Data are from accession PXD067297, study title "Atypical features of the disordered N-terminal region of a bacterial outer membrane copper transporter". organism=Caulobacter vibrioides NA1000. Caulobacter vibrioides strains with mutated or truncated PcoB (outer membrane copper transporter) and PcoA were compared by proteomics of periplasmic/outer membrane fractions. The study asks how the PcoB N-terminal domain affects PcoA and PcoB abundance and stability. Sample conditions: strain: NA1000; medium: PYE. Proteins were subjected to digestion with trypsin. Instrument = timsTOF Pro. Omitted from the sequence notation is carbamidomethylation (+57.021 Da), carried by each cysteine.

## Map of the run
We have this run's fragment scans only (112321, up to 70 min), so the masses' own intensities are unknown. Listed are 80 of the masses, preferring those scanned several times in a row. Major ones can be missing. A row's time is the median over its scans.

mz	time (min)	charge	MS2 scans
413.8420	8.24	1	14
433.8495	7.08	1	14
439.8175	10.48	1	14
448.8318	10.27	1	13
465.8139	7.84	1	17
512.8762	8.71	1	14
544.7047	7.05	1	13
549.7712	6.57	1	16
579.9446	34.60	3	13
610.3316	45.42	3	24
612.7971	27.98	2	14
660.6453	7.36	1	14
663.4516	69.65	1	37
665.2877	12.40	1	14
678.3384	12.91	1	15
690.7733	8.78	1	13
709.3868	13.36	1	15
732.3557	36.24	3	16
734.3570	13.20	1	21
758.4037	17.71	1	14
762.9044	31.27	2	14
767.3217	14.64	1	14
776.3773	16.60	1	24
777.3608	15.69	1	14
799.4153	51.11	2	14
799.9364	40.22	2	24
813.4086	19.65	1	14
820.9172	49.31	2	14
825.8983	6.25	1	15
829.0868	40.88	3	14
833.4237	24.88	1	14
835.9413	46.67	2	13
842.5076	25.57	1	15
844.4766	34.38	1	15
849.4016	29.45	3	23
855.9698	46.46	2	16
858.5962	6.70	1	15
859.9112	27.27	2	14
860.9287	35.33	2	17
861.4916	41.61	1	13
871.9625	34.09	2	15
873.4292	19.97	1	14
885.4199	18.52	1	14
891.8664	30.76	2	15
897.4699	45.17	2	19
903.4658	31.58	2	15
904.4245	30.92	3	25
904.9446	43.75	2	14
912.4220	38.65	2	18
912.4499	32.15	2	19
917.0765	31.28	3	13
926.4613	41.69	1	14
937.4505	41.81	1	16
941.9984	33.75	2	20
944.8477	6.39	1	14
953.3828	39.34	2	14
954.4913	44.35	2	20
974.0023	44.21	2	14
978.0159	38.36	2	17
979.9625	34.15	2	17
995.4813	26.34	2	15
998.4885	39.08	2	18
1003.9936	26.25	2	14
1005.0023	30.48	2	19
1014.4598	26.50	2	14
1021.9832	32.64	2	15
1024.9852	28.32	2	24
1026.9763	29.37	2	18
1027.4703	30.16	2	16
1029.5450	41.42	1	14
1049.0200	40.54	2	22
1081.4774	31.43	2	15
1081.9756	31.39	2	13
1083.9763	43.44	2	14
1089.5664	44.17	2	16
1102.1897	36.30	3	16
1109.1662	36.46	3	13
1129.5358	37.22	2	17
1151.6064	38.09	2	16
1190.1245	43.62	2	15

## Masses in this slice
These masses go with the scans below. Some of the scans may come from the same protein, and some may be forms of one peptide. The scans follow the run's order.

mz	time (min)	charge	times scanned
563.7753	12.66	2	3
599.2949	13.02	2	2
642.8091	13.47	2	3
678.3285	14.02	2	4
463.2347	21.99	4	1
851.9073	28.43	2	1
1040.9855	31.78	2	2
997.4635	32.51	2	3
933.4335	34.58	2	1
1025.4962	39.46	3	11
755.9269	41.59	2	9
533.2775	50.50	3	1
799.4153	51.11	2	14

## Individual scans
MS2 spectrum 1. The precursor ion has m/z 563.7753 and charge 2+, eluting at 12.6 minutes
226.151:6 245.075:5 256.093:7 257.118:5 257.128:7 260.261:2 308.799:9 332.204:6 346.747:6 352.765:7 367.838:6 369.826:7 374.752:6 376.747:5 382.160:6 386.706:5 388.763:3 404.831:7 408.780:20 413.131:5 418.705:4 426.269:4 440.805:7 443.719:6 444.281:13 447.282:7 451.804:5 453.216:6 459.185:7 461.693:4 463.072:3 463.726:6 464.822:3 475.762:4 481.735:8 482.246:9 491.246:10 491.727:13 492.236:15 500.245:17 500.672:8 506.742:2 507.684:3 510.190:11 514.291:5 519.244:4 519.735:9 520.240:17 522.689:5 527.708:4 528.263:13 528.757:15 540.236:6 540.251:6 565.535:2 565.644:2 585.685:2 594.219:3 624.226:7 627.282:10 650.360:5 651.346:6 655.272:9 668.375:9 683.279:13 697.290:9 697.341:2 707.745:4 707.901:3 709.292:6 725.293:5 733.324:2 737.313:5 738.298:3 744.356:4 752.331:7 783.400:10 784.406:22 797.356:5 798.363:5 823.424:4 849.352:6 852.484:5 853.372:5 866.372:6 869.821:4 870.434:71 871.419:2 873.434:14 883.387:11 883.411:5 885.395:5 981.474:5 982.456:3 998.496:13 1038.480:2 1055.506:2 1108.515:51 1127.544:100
Possible peptides:
  AGQSDSHLSPK 99%
Source protein: TonB-dependent outer membrane channel HutA (hutA, A0A0H3CA06)
Fragment annotation:
870.434  y8
444.281  y4
528.263  y10++
683.279  b7
998.496  y9
883.387  b9
783.400  y7
668.375  y6
257.128  b3
459.185  b5
651.346  y6-NH3
866.372  b9-NH3
981.474  y9-NH3
650.360  y6-H2O
426.269  y4-H2O
519.244  y10-H2O++
1055.506  y10
1038.480  y10-NH3

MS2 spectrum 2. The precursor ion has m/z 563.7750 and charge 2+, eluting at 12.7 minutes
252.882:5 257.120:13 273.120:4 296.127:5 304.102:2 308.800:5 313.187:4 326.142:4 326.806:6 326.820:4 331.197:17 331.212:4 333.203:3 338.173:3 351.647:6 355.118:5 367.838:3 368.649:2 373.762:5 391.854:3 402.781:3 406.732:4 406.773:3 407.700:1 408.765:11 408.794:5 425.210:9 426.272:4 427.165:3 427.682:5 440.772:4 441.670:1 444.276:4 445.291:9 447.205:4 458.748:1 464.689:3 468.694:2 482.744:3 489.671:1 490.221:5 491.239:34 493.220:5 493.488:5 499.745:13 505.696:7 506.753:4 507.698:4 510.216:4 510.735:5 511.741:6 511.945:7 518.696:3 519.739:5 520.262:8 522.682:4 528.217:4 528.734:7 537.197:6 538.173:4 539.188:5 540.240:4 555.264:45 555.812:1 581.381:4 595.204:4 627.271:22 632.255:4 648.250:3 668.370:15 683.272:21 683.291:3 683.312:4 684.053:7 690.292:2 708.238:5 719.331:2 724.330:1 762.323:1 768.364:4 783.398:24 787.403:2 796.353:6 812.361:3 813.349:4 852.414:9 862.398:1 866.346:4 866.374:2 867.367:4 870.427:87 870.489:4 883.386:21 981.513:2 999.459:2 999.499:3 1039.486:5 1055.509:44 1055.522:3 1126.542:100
The same precursor as scan 1 and at about the same time. The peaks in common include scan 1's b3, b7, b9, y4, y6, y7, y8 and y10.
Possible peptides:
  AGQSDSHLSPK 99%
Source protein: TonB-dependent outer membrane channel HutA (hutA, A0A0H3CA06)
Fragment annotation:
1126.542  precursor
870.427  y8
555.264  precursor-NH3++
1055.509  y10
491.239  y9-NH3++
783.398  y7
683.272  b7
883.386  b9
331.197  y3
668.370  y6
499.745  y9++
257.120  b3
425.210  internal-SHLS
852.414  y8-H2O
796.353  b8
519.739  y10-NH3++
768.364  a8
326.142  b4-H2O
273.120  internal-GQS
313.187  y3-H2O
426.272  y4-H2O
444.276  y4

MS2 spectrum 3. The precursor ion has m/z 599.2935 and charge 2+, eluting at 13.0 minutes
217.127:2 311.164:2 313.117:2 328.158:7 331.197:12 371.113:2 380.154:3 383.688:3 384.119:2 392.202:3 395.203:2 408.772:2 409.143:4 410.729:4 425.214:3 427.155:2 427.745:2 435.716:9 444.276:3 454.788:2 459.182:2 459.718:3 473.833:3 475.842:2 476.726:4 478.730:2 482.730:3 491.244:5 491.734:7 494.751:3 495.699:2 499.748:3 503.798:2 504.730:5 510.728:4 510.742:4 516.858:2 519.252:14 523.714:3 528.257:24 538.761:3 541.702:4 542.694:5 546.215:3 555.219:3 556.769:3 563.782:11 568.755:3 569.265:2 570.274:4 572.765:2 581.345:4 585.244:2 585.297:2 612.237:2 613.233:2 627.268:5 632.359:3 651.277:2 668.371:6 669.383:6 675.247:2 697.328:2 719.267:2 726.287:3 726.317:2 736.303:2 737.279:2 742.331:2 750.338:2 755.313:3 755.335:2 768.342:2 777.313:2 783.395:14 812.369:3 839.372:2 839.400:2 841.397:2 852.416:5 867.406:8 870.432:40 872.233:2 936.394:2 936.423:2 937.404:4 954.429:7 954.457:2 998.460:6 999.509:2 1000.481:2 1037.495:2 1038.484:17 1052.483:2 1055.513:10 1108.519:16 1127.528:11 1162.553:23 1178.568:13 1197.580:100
Compared with scan 1, this peptide measures about 71.04 Da heavier. The peaks in common include scan 1's y4, y6, y7, y8, y10 and y10++. Shifted by that mass: that scan's b3 to 328.158 (b4 here), b9 to 954.429 (b10 here).
Possible peptides:
  AAGQSDSHLSPK 99%
Source protein: TonB-dependent outer membrane channel HutA (hutA, A0A0H3CA06)
Fragment annotation:
1197.580  precursor
870.432  y8
528.257  y10++
1038.484  y10-NH3
1108.519  y11-H2O
783.395  y7
519.252  y10-H2O++
331.197  y3
563.782  y11++
1055.513  y10
435.716  y8++
867.406  b9
328.158  b4
954.429  b10
668.371  y6
852.416  y8-H2O
491.244  y9-NH3++
581.345  y5
937.404  b10-NH3
392.202  y7++
499.748  y9++
425.214  internal-SHLS
383.688  y7-NH3++
444.276  y4
736.303  b8-H2O
839.400  a9
427.155  internal-SDSH
936.423  b10-H2O
737.279  b8-NH3
1037.495  y10-H2O

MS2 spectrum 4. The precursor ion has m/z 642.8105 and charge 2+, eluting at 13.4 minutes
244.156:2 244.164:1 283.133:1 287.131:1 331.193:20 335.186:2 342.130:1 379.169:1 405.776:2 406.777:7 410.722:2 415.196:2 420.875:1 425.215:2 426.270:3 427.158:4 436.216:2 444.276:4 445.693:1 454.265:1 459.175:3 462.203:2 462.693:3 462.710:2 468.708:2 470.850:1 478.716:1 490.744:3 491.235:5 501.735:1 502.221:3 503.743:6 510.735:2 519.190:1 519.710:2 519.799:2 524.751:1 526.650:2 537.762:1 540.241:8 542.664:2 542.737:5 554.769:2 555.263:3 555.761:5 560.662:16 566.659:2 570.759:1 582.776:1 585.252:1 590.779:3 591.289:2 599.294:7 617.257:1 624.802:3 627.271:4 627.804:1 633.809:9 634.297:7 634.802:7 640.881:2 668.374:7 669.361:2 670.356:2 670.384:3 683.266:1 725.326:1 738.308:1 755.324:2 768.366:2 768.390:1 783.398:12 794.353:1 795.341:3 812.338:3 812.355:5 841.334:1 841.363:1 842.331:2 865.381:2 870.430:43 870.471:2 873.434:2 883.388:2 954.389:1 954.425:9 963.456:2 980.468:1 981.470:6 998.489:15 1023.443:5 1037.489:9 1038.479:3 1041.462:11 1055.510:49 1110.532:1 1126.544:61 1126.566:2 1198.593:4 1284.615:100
Relative to scan 3, this peptide measures about 87.03 Da heavier. The peaks in common include scan 3's y3, y4, y6, y7, y8 and y10. Shifted by that mass: that scan's b4 to 415.196 (b5 here), b9 to 954.425 (b10 here), b10 to 1041.462 (b11 here).
Possible peptides:
  SAAGQSDSHLSPK 99%
Source protein: TonB-dependent outer membrane channel HutA (hutA, A0A0H3CA06)
Fragment annotation:
1284.615  precursor
1126.544  y11
1055.510  y10
870.430  y8
331.193  y3
998.489  y9
783.398  y7
1041.462  b11
954.425  b10
633.809  precursor-H2O++
1037.489  y10-H2O
599.294  y12++
634.802  precursor-NH3++ iso1
634.297  precursor-NH3++
668.374  y6
981.470  y9-NH3
491.235  y9-NH3++
1023.443  b11-H2O
555.761  y11-NH3++ iso1
427.158  internal-SDSH
444.276  y4
1038.479  y10-NH3
555.263  y11-NH3++
502.221  b6
426.270  y4-H2O
490.744  y9-H2O++
590.779  y12-NH3++
425.215  internal-SHLS
415.196  b5
554.769  y11-H2O++
468.708  b10-H2O++
841.334  b9
617.257  b7
244.164  y2
287.131  b4
980.468  y9-H2O

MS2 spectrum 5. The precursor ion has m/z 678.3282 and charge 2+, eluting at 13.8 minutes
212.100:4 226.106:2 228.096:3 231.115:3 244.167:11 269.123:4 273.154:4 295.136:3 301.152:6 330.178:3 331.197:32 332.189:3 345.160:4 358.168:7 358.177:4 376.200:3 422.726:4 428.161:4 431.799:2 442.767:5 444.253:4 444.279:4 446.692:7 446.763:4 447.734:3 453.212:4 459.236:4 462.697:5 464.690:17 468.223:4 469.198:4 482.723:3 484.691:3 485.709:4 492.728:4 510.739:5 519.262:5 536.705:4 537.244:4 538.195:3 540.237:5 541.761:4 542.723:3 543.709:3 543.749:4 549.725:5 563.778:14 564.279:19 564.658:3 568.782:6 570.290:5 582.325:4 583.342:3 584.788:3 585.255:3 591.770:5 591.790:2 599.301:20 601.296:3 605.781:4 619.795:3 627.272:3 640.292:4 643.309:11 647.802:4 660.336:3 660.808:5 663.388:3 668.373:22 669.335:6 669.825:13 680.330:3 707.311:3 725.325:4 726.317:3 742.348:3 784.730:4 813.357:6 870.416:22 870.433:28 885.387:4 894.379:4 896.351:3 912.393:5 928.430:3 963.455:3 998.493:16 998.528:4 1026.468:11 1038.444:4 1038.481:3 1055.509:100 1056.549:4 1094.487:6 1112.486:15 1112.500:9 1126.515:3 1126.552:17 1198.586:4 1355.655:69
Against scan 4, this peptide measures about 71.04 Da heavier. Shared peaks include scan 4's y3, y4, y6, y8, y9, y10, y11 and y12++. Moved by the same mass: that scan's b4 to 358.168 (b5 here), b11 to 1112.500 (b12 here).
Possible peptides:
  ASAAGQSDSHLSPK 99%
Source protein: TonB-dependent outer membrane channel HutA (hutA, A0A0H3CA06)
Fragment annotation:
1055.509  y10
1355.655  precursor
331.197  y3
870.433  y8
668.373  y6
599.301  y12++
564.279  y11++ iso1
1126.552  y11
998.493  y9
563.778  y11++
669.825  precursor-NH3++
244.167  y2
1112.500  b12
358.168  b5
301.152  b4
669.335  precursor-H2O++
1094.487  b12-H2O
912.393  b10
519.262  y10-H2O++
453.212  internal-DSHL
894.379  b10-H2O
273.154  a4
444.279  y4
468.223  b6-H2O
469.198  b6-NH3
212.100  b3-H2O
330.178  a5
1038.481  y10-NH3

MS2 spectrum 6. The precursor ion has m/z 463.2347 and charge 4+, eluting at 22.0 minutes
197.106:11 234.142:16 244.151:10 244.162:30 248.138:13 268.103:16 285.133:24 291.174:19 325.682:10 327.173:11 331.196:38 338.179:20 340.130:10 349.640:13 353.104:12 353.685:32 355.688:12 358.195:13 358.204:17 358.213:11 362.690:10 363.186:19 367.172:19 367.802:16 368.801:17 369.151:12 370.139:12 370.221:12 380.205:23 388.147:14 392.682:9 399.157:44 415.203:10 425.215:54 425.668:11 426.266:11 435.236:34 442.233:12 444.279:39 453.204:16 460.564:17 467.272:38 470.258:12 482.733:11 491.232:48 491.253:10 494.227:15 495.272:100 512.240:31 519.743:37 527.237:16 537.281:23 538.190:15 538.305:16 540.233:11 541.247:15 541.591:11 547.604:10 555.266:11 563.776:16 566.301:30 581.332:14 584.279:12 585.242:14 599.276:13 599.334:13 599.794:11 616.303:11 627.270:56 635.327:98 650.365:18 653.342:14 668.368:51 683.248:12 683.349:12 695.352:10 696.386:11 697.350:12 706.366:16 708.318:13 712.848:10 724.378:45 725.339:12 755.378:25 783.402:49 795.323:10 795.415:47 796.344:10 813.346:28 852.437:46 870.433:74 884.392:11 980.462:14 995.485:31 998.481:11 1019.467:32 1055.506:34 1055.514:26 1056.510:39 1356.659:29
Relative to scan 5, this peptide measures about 494.27 Da heavier. Shared peaks include that scan's y2, y3, y4, y6, y8, y9, y10 and y11++. Shifted by that mass: that scan's b4 to 795.415 (b8 here), b5 to 852.437 (b9 here).
Possible peptides:
  PLFHASAAGQSDSHLSPK 99%
Source protein: TonB-dependent outer membrane channel HutA (hutA, A0A0H3CA06)
Fragment annotation:
495.272  b4
635.327  b6-H2O
870.433  y8
425.215  internal-SHLS
668.368  y6
783.402  y7
491.232  y9-NH3++
795.415  b8
852.437  b9
724.378  b7
444.279  y4
331.196  y3
467.272  a4
519.743  y10-NH3++
435.236  internal-HLSP
353.685  b7-H2O++
244.162  y2
566.301  b5
1055.514  y10
285.133  internal-FH
338.179  internal-SHL
291.174  y5++
367.172  internal-HASA
650.365  y6-H2O
706.366  b7-H2O
563.776  y11++
581.332  y5
388.147  internal-GQSD
653.342  b6
980.462  y9-H2O
248.138  b4++
426.266  y4-H2O
555.266  y11-NH3++
327.173  b6++
998.481  y9
358.213  b3
362.690  b7++
325.682  y6-H2O++

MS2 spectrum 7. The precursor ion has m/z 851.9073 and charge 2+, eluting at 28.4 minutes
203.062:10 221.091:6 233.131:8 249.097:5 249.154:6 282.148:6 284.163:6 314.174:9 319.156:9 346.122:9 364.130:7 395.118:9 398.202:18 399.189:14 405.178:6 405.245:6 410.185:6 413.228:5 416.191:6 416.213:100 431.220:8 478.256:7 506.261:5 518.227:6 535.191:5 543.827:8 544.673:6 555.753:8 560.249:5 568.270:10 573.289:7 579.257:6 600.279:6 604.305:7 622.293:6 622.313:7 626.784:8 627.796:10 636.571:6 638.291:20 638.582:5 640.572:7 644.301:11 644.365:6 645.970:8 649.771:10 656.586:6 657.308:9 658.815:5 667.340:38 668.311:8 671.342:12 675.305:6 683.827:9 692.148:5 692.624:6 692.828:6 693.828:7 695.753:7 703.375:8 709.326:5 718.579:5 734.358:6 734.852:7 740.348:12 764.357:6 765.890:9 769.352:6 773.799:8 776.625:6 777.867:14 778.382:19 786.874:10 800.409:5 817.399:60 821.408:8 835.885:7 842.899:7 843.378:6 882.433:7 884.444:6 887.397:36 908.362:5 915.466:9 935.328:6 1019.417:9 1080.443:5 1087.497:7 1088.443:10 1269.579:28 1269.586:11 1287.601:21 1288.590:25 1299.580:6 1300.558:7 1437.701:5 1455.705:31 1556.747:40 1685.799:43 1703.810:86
Possible peptides:
  APSPSQVNTGFSNPVSN 85%
Source protein: TonB-dependent outer membrane channel HutA (hutA, A0A0H3CA06)
Fragment annotation:
416.213  y4
667.340  b7
1287.601  b13
398.202  y4-H2O
399.189  y4-NH3
1269.586  b13-H2O
568.270  b6
319.156  y3
842.899  precursor-H2O++
882.433  b9
284.163  internal-PVS
764.357  y7
843.378  precursor-NH3++

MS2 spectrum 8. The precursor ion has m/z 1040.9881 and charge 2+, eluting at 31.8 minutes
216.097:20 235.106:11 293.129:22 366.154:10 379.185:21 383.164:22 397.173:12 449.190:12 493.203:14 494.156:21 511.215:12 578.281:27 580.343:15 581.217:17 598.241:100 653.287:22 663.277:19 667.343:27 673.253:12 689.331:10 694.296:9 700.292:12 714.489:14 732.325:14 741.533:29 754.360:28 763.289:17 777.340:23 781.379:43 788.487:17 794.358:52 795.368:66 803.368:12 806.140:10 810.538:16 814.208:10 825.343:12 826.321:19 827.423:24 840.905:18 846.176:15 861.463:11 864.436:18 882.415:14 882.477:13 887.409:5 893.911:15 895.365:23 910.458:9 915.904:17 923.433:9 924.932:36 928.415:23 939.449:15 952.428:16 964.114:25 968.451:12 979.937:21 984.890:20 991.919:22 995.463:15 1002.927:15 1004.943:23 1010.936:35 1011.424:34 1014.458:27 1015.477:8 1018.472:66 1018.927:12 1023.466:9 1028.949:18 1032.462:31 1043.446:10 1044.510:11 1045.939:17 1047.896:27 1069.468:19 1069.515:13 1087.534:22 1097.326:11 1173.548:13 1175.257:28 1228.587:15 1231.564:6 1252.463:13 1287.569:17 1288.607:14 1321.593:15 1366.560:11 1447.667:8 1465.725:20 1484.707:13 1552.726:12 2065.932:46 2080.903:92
Compared with scan 7, the neutral mass is about 378.16 Da heavier. The peaks in common include that scan's b7 and b9. Shifted by that mass: scan 7's y4 to 794.358 (y7 here).
Possible peptides:
  APSPSQVNTGFSNPVSNYQS 90%
Source protein: TonB-dependent outer membrane channel HutA (hutA, A0A0H3CA06)
Fragment annotation:
598.241  y5
794.358  y7
781.379  b8
1032.462  precursor-NH3++
667.343  b7
777.340  y7-NH3
216.097  y2-H2O
1465.725  b15-H2O
864.436  b9-H2O
581.217  y5-NH3
939.449  b10
493.203  y4-H2O
882.415  b9
1173.548  b12
1069.515  b11-NH3
511.215  y4
1552.726  b16-H2O
397.173  y3

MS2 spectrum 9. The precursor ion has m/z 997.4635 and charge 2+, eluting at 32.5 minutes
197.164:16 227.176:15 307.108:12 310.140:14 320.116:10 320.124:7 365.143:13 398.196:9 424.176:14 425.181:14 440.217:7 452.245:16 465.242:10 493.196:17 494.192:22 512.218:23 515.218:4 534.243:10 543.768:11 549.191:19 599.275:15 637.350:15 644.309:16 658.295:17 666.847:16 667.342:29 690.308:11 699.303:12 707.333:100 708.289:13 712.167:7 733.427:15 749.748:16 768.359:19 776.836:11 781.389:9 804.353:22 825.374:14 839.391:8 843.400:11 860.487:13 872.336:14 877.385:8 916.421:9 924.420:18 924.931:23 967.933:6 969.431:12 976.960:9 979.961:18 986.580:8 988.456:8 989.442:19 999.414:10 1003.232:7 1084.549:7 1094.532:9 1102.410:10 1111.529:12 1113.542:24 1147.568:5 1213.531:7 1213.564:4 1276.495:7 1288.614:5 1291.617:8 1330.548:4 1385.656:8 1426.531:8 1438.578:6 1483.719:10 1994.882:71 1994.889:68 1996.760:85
Compared with scan 8, this peptide measures about 87.05 Da lighter. Recurring here: scan 8's b7 and b8. Moved by the same mass: that scan's y4 to 424.176 (y3 here).
Possible peptides:
  APSPSQVNTGFSNPVSNYQ 90%
Source protein: TonB-dependent outer membrane channel HutA (hutA, A0A0H3CA06)
Fragment annotation:
707.333  y6
667.342  b7
494.192  y4-NH3
804.353  y7-NH3
493.196  y4-H2O
310.140  y2
424.176  y3
690.308  y6-NH3
1483.719  b15
781.389  b8
988.456  precursor-H2O++
440.217  b5
1213.564  y11

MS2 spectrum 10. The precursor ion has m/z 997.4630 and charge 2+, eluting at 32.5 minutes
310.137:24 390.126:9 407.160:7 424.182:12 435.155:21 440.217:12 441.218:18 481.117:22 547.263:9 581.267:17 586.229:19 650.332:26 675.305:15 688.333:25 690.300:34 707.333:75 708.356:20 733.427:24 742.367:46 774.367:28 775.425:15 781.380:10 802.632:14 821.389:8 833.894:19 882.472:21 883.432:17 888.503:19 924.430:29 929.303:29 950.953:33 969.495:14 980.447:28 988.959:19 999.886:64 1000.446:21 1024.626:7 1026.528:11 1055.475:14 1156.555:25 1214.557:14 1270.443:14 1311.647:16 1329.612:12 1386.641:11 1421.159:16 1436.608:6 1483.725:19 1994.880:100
Same precursor as scan 9 and at about the same time. Recurring here: that scan's b5, b8, b15, y2, y3 and y6.
Possible peptides:
  APSPSQVNTGFSNPVSNYQ 90%
Source protein: TonB-dependent outer membrane channel HutA (hutA, A0A0H3CA06)
Fragment annotation:
707.333  y6
690.300  y6-NH3
310.137  y2
988.959  precursor-NH3++
1483.725  b15
1055.475  y9
424.182  y3
440.217  b5
781.380  b8
821.389  y7
407.160  y3-NH3

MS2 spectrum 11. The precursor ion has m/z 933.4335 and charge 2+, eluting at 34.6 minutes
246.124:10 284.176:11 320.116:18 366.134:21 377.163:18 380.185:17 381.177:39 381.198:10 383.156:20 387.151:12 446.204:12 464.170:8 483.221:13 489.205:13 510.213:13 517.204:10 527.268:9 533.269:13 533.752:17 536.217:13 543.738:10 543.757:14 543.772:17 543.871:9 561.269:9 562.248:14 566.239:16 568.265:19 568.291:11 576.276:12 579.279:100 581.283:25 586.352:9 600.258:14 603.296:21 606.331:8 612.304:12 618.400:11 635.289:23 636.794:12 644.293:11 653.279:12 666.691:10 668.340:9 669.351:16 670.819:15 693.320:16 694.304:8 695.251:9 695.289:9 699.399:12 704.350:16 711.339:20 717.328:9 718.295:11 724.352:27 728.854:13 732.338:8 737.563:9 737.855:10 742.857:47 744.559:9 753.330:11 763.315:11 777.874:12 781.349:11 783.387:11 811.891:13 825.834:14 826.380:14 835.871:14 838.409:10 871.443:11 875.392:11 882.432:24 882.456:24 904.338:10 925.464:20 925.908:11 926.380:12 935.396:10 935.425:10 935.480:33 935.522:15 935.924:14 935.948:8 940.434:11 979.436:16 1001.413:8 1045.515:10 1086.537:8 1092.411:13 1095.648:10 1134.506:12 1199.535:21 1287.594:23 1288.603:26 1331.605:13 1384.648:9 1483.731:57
Compared with scan 10, the neutral mass is about 128.06 Da lighter. Recurring here: scan 10's b15. Shifted by that mass: that scan's y6 to 579.279 (y5 here), y7 to 693.320 (y6 here).
Possible peptides:
  APSPSQVNTGFSNPVSNY 90%
Source protein: TonB-dependent outer membrane channel HutA (hutA, A0A0H3CA06)
Fragment annotation:
579.279  y5
1483.731  b15
1288.603  b13 iso1
882.432  b9
1287.594  b13
366.134  y3-NH3
1199.535  y11
383.156  y3
568.265  b6
693.320  y6
562.248  y5-NH3
446.204  internal-FSNP
1384.648  b14
561.269  y5-H2O

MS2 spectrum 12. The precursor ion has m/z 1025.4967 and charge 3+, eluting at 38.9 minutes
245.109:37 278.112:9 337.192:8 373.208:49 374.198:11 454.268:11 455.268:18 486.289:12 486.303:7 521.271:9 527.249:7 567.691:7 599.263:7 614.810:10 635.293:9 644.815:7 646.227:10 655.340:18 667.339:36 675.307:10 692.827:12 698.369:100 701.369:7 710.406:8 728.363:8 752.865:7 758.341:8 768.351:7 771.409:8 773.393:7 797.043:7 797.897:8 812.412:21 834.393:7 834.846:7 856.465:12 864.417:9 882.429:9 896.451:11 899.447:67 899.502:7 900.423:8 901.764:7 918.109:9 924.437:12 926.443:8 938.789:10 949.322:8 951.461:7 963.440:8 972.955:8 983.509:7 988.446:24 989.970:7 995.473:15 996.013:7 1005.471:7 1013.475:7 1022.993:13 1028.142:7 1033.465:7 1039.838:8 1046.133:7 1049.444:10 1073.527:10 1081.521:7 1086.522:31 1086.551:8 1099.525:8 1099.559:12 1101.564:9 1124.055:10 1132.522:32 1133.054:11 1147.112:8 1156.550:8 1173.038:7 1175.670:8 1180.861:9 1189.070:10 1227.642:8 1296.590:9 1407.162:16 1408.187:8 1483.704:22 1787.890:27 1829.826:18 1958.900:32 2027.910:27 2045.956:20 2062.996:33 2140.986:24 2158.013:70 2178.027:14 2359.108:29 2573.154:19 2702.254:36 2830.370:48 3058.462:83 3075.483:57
Compared with scan 8, the neutral mass is about 993.51 Da heavier. The peaks in common include that scan's b7 and b9. Shifted by that mass: scan 8's y7 to 1787.890 (y16 here).
Possible peptides:
  APSPSQVNTGFSNPVSNYQSISNPDLKPE 99%
Source protein: TonB-dependent outer membrane channel HutA (hutA, A0A0H3CA06)
Fragment annotation:
698.369  y6
2158.013  b21-H2O
899.447  y8
373.208  y3
2830.370  b27
245.109  y2
2702.254  b26
667.339  b7
1958.900  b19-NH3
1086.522  b11
2359.108  b23-H2O
1787.890  y16
1483.704  b15
812.412  y7
1829.826  b18-H2O
1407.162  b27-NH3++
1099.559  y10
486.289  y4
454.268  internal-PDLK
882.429  b9
278.112  internal-NY
864.417  b9-H2O
752.865  y13++
951.461  y17++

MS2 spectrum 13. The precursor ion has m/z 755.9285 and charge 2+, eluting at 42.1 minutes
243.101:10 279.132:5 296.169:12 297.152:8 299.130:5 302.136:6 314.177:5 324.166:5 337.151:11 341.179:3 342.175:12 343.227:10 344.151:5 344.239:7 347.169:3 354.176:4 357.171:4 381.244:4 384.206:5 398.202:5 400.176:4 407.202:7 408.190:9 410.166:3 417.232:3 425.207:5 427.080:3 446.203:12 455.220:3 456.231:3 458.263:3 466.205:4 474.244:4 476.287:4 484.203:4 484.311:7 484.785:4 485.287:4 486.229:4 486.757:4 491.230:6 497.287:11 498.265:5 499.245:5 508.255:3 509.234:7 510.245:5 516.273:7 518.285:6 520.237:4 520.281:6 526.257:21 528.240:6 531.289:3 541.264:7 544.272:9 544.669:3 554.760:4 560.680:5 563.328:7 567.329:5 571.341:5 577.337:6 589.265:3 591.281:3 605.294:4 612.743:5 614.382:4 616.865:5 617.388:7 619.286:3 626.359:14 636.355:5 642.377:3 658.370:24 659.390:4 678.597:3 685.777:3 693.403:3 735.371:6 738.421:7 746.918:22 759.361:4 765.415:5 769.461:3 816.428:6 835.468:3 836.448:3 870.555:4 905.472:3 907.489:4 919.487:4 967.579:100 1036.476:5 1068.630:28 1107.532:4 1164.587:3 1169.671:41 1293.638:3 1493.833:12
Possible peptides:
  ANGVTTPLVSIDPVK 99%
Source protein: TonB-dependent outer membrane channel HutA (hutA, A0A0H3CA06)
Fragment annotation:
967.579  y9
1169.671  y11
1068.630  y10
658.370  y6
746.918  precursor-H2O++
526.257  b6-H2O
626.359  y12-NH3++
342.175  b4
343.227  y3
544.272  b6
516.273  a6
324.166  b4-H2O
571.341  y5
425.207  b5-H2O
836.448  b9-NH3
458.263  y4
835.468  b9-H2O
Likely co-fragmented peptide: FASVDSGLFGAAVDR, charge 2, m/z 756.38; its peaks: b5 520.237, y5 531.289, y7 735.371, y11 1107.532, y13 1293.638

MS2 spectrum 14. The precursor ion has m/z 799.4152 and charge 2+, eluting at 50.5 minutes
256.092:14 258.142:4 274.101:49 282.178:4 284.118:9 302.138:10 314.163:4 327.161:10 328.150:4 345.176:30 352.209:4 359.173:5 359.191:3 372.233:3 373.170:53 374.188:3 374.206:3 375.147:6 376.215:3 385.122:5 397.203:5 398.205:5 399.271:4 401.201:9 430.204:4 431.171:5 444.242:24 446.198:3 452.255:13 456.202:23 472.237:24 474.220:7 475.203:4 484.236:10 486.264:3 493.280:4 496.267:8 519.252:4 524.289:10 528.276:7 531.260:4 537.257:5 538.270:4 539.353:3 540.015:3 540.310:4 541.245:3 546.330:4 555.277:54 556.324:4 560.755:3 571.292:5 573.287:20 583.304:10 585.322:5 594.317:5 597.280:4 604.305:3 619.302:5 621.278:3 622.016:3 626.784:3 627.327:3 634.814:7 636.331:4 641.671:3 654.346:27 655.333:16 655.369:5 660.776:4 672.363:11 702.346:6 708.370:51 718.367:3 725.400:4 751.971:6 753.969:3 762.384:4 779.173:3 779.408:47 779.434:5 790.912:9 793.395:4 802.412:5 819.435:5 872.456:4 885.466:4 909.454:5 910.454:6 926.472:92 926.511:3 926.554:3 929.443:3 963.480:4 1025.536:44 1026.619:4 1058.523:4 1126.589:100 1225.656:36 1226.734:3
Possible peptides:
  ASDVVTVFANAATGFK 99%
Source protein: TonB-dependent outer membrane channel HutA (hutA, A0A0H3CA06)
Fragment annotation:
1126.589  y11
926.472  y9
555.277  b6-H2O
373.170  b4
708.370  y7
274.101  b3
779.408  y8
1025.536  y10
1225.656  y12
345.176  a4
654.346  b7-H2O
444.242  a5
472.237  b5
573.287  b6
256.092  b3-H2O
452.255  y4
672.363  b7
790.912  precursor-NH3++
401.201  internal-SDVV
819.435  b8
594.317  y6
909.454  y9-NH3
872.456  b9-H2O
1058.523  b11-NH3
762.384  y8-NH3

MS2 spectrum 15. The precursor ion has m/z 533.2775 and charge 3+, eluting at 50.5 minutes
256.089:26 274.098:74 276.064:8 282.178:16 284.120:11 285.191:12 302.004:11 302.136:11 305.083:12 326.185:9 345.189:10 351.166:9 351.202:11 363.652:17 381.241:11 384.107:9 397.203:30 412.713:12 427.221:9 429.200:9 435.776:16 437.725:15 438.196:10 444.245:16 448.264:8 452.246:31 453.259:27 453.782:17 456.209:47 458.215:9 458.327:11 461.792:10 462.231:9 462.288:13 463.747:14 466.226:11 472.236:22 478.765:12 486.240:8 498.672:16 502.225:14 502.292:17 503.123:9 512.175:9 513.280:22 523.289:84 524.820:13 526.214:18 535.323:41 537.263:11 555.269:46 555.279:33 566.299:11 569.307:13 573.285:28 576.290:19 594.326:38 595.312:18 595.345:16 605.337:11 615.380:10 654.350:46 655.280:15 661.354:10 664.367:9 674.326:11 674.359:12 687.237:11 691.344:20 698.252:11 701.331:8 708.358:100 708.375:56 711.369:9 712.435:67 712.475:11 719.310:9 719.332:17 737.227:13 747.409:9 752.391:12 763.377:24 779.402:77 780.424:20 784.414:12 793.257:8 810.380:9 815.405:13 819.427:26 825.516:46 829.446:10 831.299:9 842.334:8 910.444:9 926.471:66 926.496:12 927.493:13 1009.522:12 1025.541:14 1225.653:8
The same neutral mass as scan 14, in a different charge state and at about the same time. Recurring here: that scan's b8, y4, y6, y7, y8, y9, y10 and y12.
Possible peptides:
  ASDVVTVFANAATGFK 99%
Source protein: TonB-dependent outer membrane channel HutA (hutA, A0A0H3CA06)
Fragment annotation:
523.289  y5
779.402  y8
274.098  b3
926.471  y9
708.375  y7
654.350  b7-H2O
594.326  y6
555.279  b6-H2O
452.246  y4
573.285  b6
256.089  b3-H2O
819.427  b8
472.236  b5
513.280  y10++
691.344  y7-NH3
444.245  a5
1025.541  y10
463.747  y9++
302.136  internal-SDV
351.202  y3
711.369  y14-H2O++
1225.653  y12

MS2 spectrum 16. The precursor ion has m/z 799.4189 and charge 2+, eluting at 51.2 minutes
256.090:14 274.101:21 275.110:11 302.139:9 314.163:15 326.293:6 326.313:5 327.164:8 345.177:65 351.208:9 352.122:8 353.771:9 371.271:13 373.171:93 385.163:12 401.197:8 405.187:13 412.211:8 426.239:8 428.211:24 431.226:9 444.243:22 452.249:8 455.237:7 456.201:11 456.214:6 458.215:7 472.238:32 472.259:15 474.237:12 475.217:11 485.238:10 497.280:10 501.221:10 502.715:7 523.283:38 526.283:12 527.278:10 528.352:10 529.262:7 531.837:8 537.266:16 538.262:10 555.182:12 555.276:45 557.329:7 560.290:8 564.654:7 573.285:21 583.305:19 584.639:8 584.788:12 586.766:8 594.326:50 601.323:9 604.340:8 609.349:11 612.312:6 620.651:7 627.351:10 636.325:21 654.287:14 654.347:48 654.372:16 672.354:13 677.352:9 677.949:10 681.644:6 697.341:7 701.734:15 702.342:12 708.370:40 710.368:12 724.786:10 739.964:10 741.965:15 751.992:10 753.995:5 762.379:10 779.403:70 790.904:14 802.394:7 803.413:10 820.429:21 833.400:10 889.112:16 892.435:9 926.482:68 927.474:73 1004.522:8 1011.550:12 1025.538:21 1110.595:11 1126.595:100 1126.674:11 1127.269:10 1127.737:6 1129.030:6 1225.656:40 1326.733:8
The same precursor as scan 14. Shared peaks include scan 14's y4, y6, y7, y8, y9, y10, y11 and y12.
Possible peptides:
  ASDVVTVFANAATGFK 99%
Source protein: TonB-dependent outer membrane channel HutA (hutA, A0A0H3CA06)
Fragment annotation:
1126.595  y11
373.171  b4
779.403  y8
926.482  y9
345.177  a4
594.326  y6
654.347  b7-H2O
555.276  b6-H2O
708.370  y7
1225.656  y12
523.283  y5
472.238  b5
444.243  a5
1025.538  y10
274.101  b3
573.285  b6
256.090  b3-H2O
790.904  precursor-NH3++
672.354  b7
762.379  y8-NH3
351.208  y3
1004.522  b10
452.249  y4

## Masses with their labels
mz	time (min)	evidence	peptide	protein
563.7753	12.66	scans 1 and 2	AGQSDSHLSPK	hutA
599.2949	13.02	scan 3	AAGQSDSHLSPK	hutA
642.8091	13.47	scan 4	SAAGQSDSHLSPK	hutA
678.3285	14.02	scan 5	ASAAGQSDSHLSPK	hutA
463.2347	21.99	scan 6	PLFHASAAGQSDSHLSPK	hutA
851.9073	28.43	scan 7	APSPSQVNTGFSNPVSN	hutA
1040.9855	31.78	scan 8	APSPSQVNTGFSNPVSNYQS	hutA
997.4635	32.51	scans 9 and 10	APSPSQVNTGFSNPVSNYQ	hutA
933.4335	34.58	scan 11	APSPSQVNTGFSNPVSNY	hutA
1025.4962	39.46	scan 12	APSPSQVNTGFSNPVSNYQSISNPDLKPE	hutA
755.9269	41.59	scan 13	ANGVTTPLVSIDPVK	hutA
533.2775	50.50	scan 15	ASDVVTVFANAATGFK	hutA
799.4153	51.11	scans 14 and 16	ASDVVTVFANAATGFK	hutA

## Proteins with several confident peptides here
- Scans 1, 2, 3, 4, 5, 6, 7, 8, 9, 10, 11, 12, 13, 14, 15 and 16: 12 peptides of TonB-dependent outer membrane channel HutA (hutA, A0A0H3CA06). These scans cover residues 455-472, 479-523 and 611-625 of its 733 residues.